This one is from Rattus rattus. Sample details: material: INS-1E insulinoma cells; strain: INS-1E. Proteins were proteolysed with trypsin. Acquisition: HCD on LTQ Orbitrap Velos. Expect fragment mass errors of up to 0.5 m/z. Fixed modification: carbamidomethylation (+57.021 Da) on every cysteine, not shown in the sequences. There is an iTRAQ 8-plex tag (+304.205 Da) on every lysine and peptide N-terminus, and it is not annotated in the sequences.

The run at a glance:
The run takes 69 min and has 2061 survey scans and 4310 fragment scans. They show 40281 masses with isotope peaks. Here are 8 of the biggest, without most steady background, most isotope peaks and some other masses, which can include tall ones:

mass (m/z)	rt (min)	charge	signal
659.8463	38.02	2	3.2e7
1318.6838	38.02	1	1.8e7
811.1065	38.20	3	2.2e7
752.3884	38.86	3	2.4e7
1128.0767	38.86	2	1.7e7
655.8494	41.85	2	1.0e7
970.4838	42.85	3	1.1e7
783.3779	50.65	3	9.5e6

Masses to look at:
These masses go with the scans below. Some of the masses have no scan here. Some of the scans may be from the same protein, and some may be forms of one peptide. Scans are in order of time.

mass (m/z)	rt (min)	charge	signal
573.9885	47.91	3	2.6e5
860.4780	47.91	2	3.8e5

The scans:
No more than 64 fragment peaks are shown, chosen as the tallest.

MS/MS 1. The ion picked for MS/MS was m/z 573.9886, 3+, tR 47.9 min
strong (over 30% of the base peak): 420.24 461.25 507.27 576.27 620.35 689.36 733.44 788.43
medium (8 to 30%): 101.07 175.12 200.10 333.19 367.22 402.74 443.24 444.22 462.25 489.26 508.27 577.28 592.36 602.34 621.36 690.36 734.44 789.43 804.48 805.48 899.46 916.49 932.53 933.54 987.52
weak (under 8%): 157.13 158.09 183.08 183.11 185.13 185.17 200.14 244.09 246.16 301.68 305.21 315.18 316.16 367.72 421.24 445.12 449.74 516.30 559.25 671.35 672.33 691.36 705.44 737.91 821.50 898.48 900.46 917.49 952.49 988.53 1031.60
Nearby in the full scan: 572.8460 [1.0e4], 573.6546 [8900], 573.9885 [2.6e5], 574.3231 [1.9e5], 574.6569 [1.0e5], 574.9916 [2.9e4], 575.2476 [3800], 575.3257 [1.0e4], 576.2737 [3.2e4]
Call: RDLDPNAGRFVR
Confidence in the match: confident
Protein: Protein unc-119 homolog A (Unc119, Q62885, Rattus norvegicus)
Fragment assignments: y1 +R (175.12), y4 +RFV (577.28), y6 +AG (705.44), y8 +PN (916.49), y9 +D (1031.60), y9 2+ (516.30), b1 +R (461.25), b2 +D (576.27), b3 +L (689.36), b4 +D (804.48), b4 2+ (402.74), y1-H2O (157.13), y1-NH3 (158.09), y8-NH3 (899.46), y9-H2O 2+ (507.27), b3-H2O (671.35), b1 13C (462.25), b3 13C (690.36), b4 13C (805.48), y8-NH3 13C (900.46), y8 13C (917.49)

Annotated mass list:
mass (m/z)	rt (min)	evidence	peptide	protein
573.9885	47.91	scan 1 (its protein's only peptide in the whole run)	RDLDPNAGRFVR	Unc119 (rests on one peptide)
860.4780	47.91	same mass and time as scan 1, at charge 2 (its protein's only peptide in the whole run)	RDLDPNAGRFVR	Unc119 (rests on one peptide)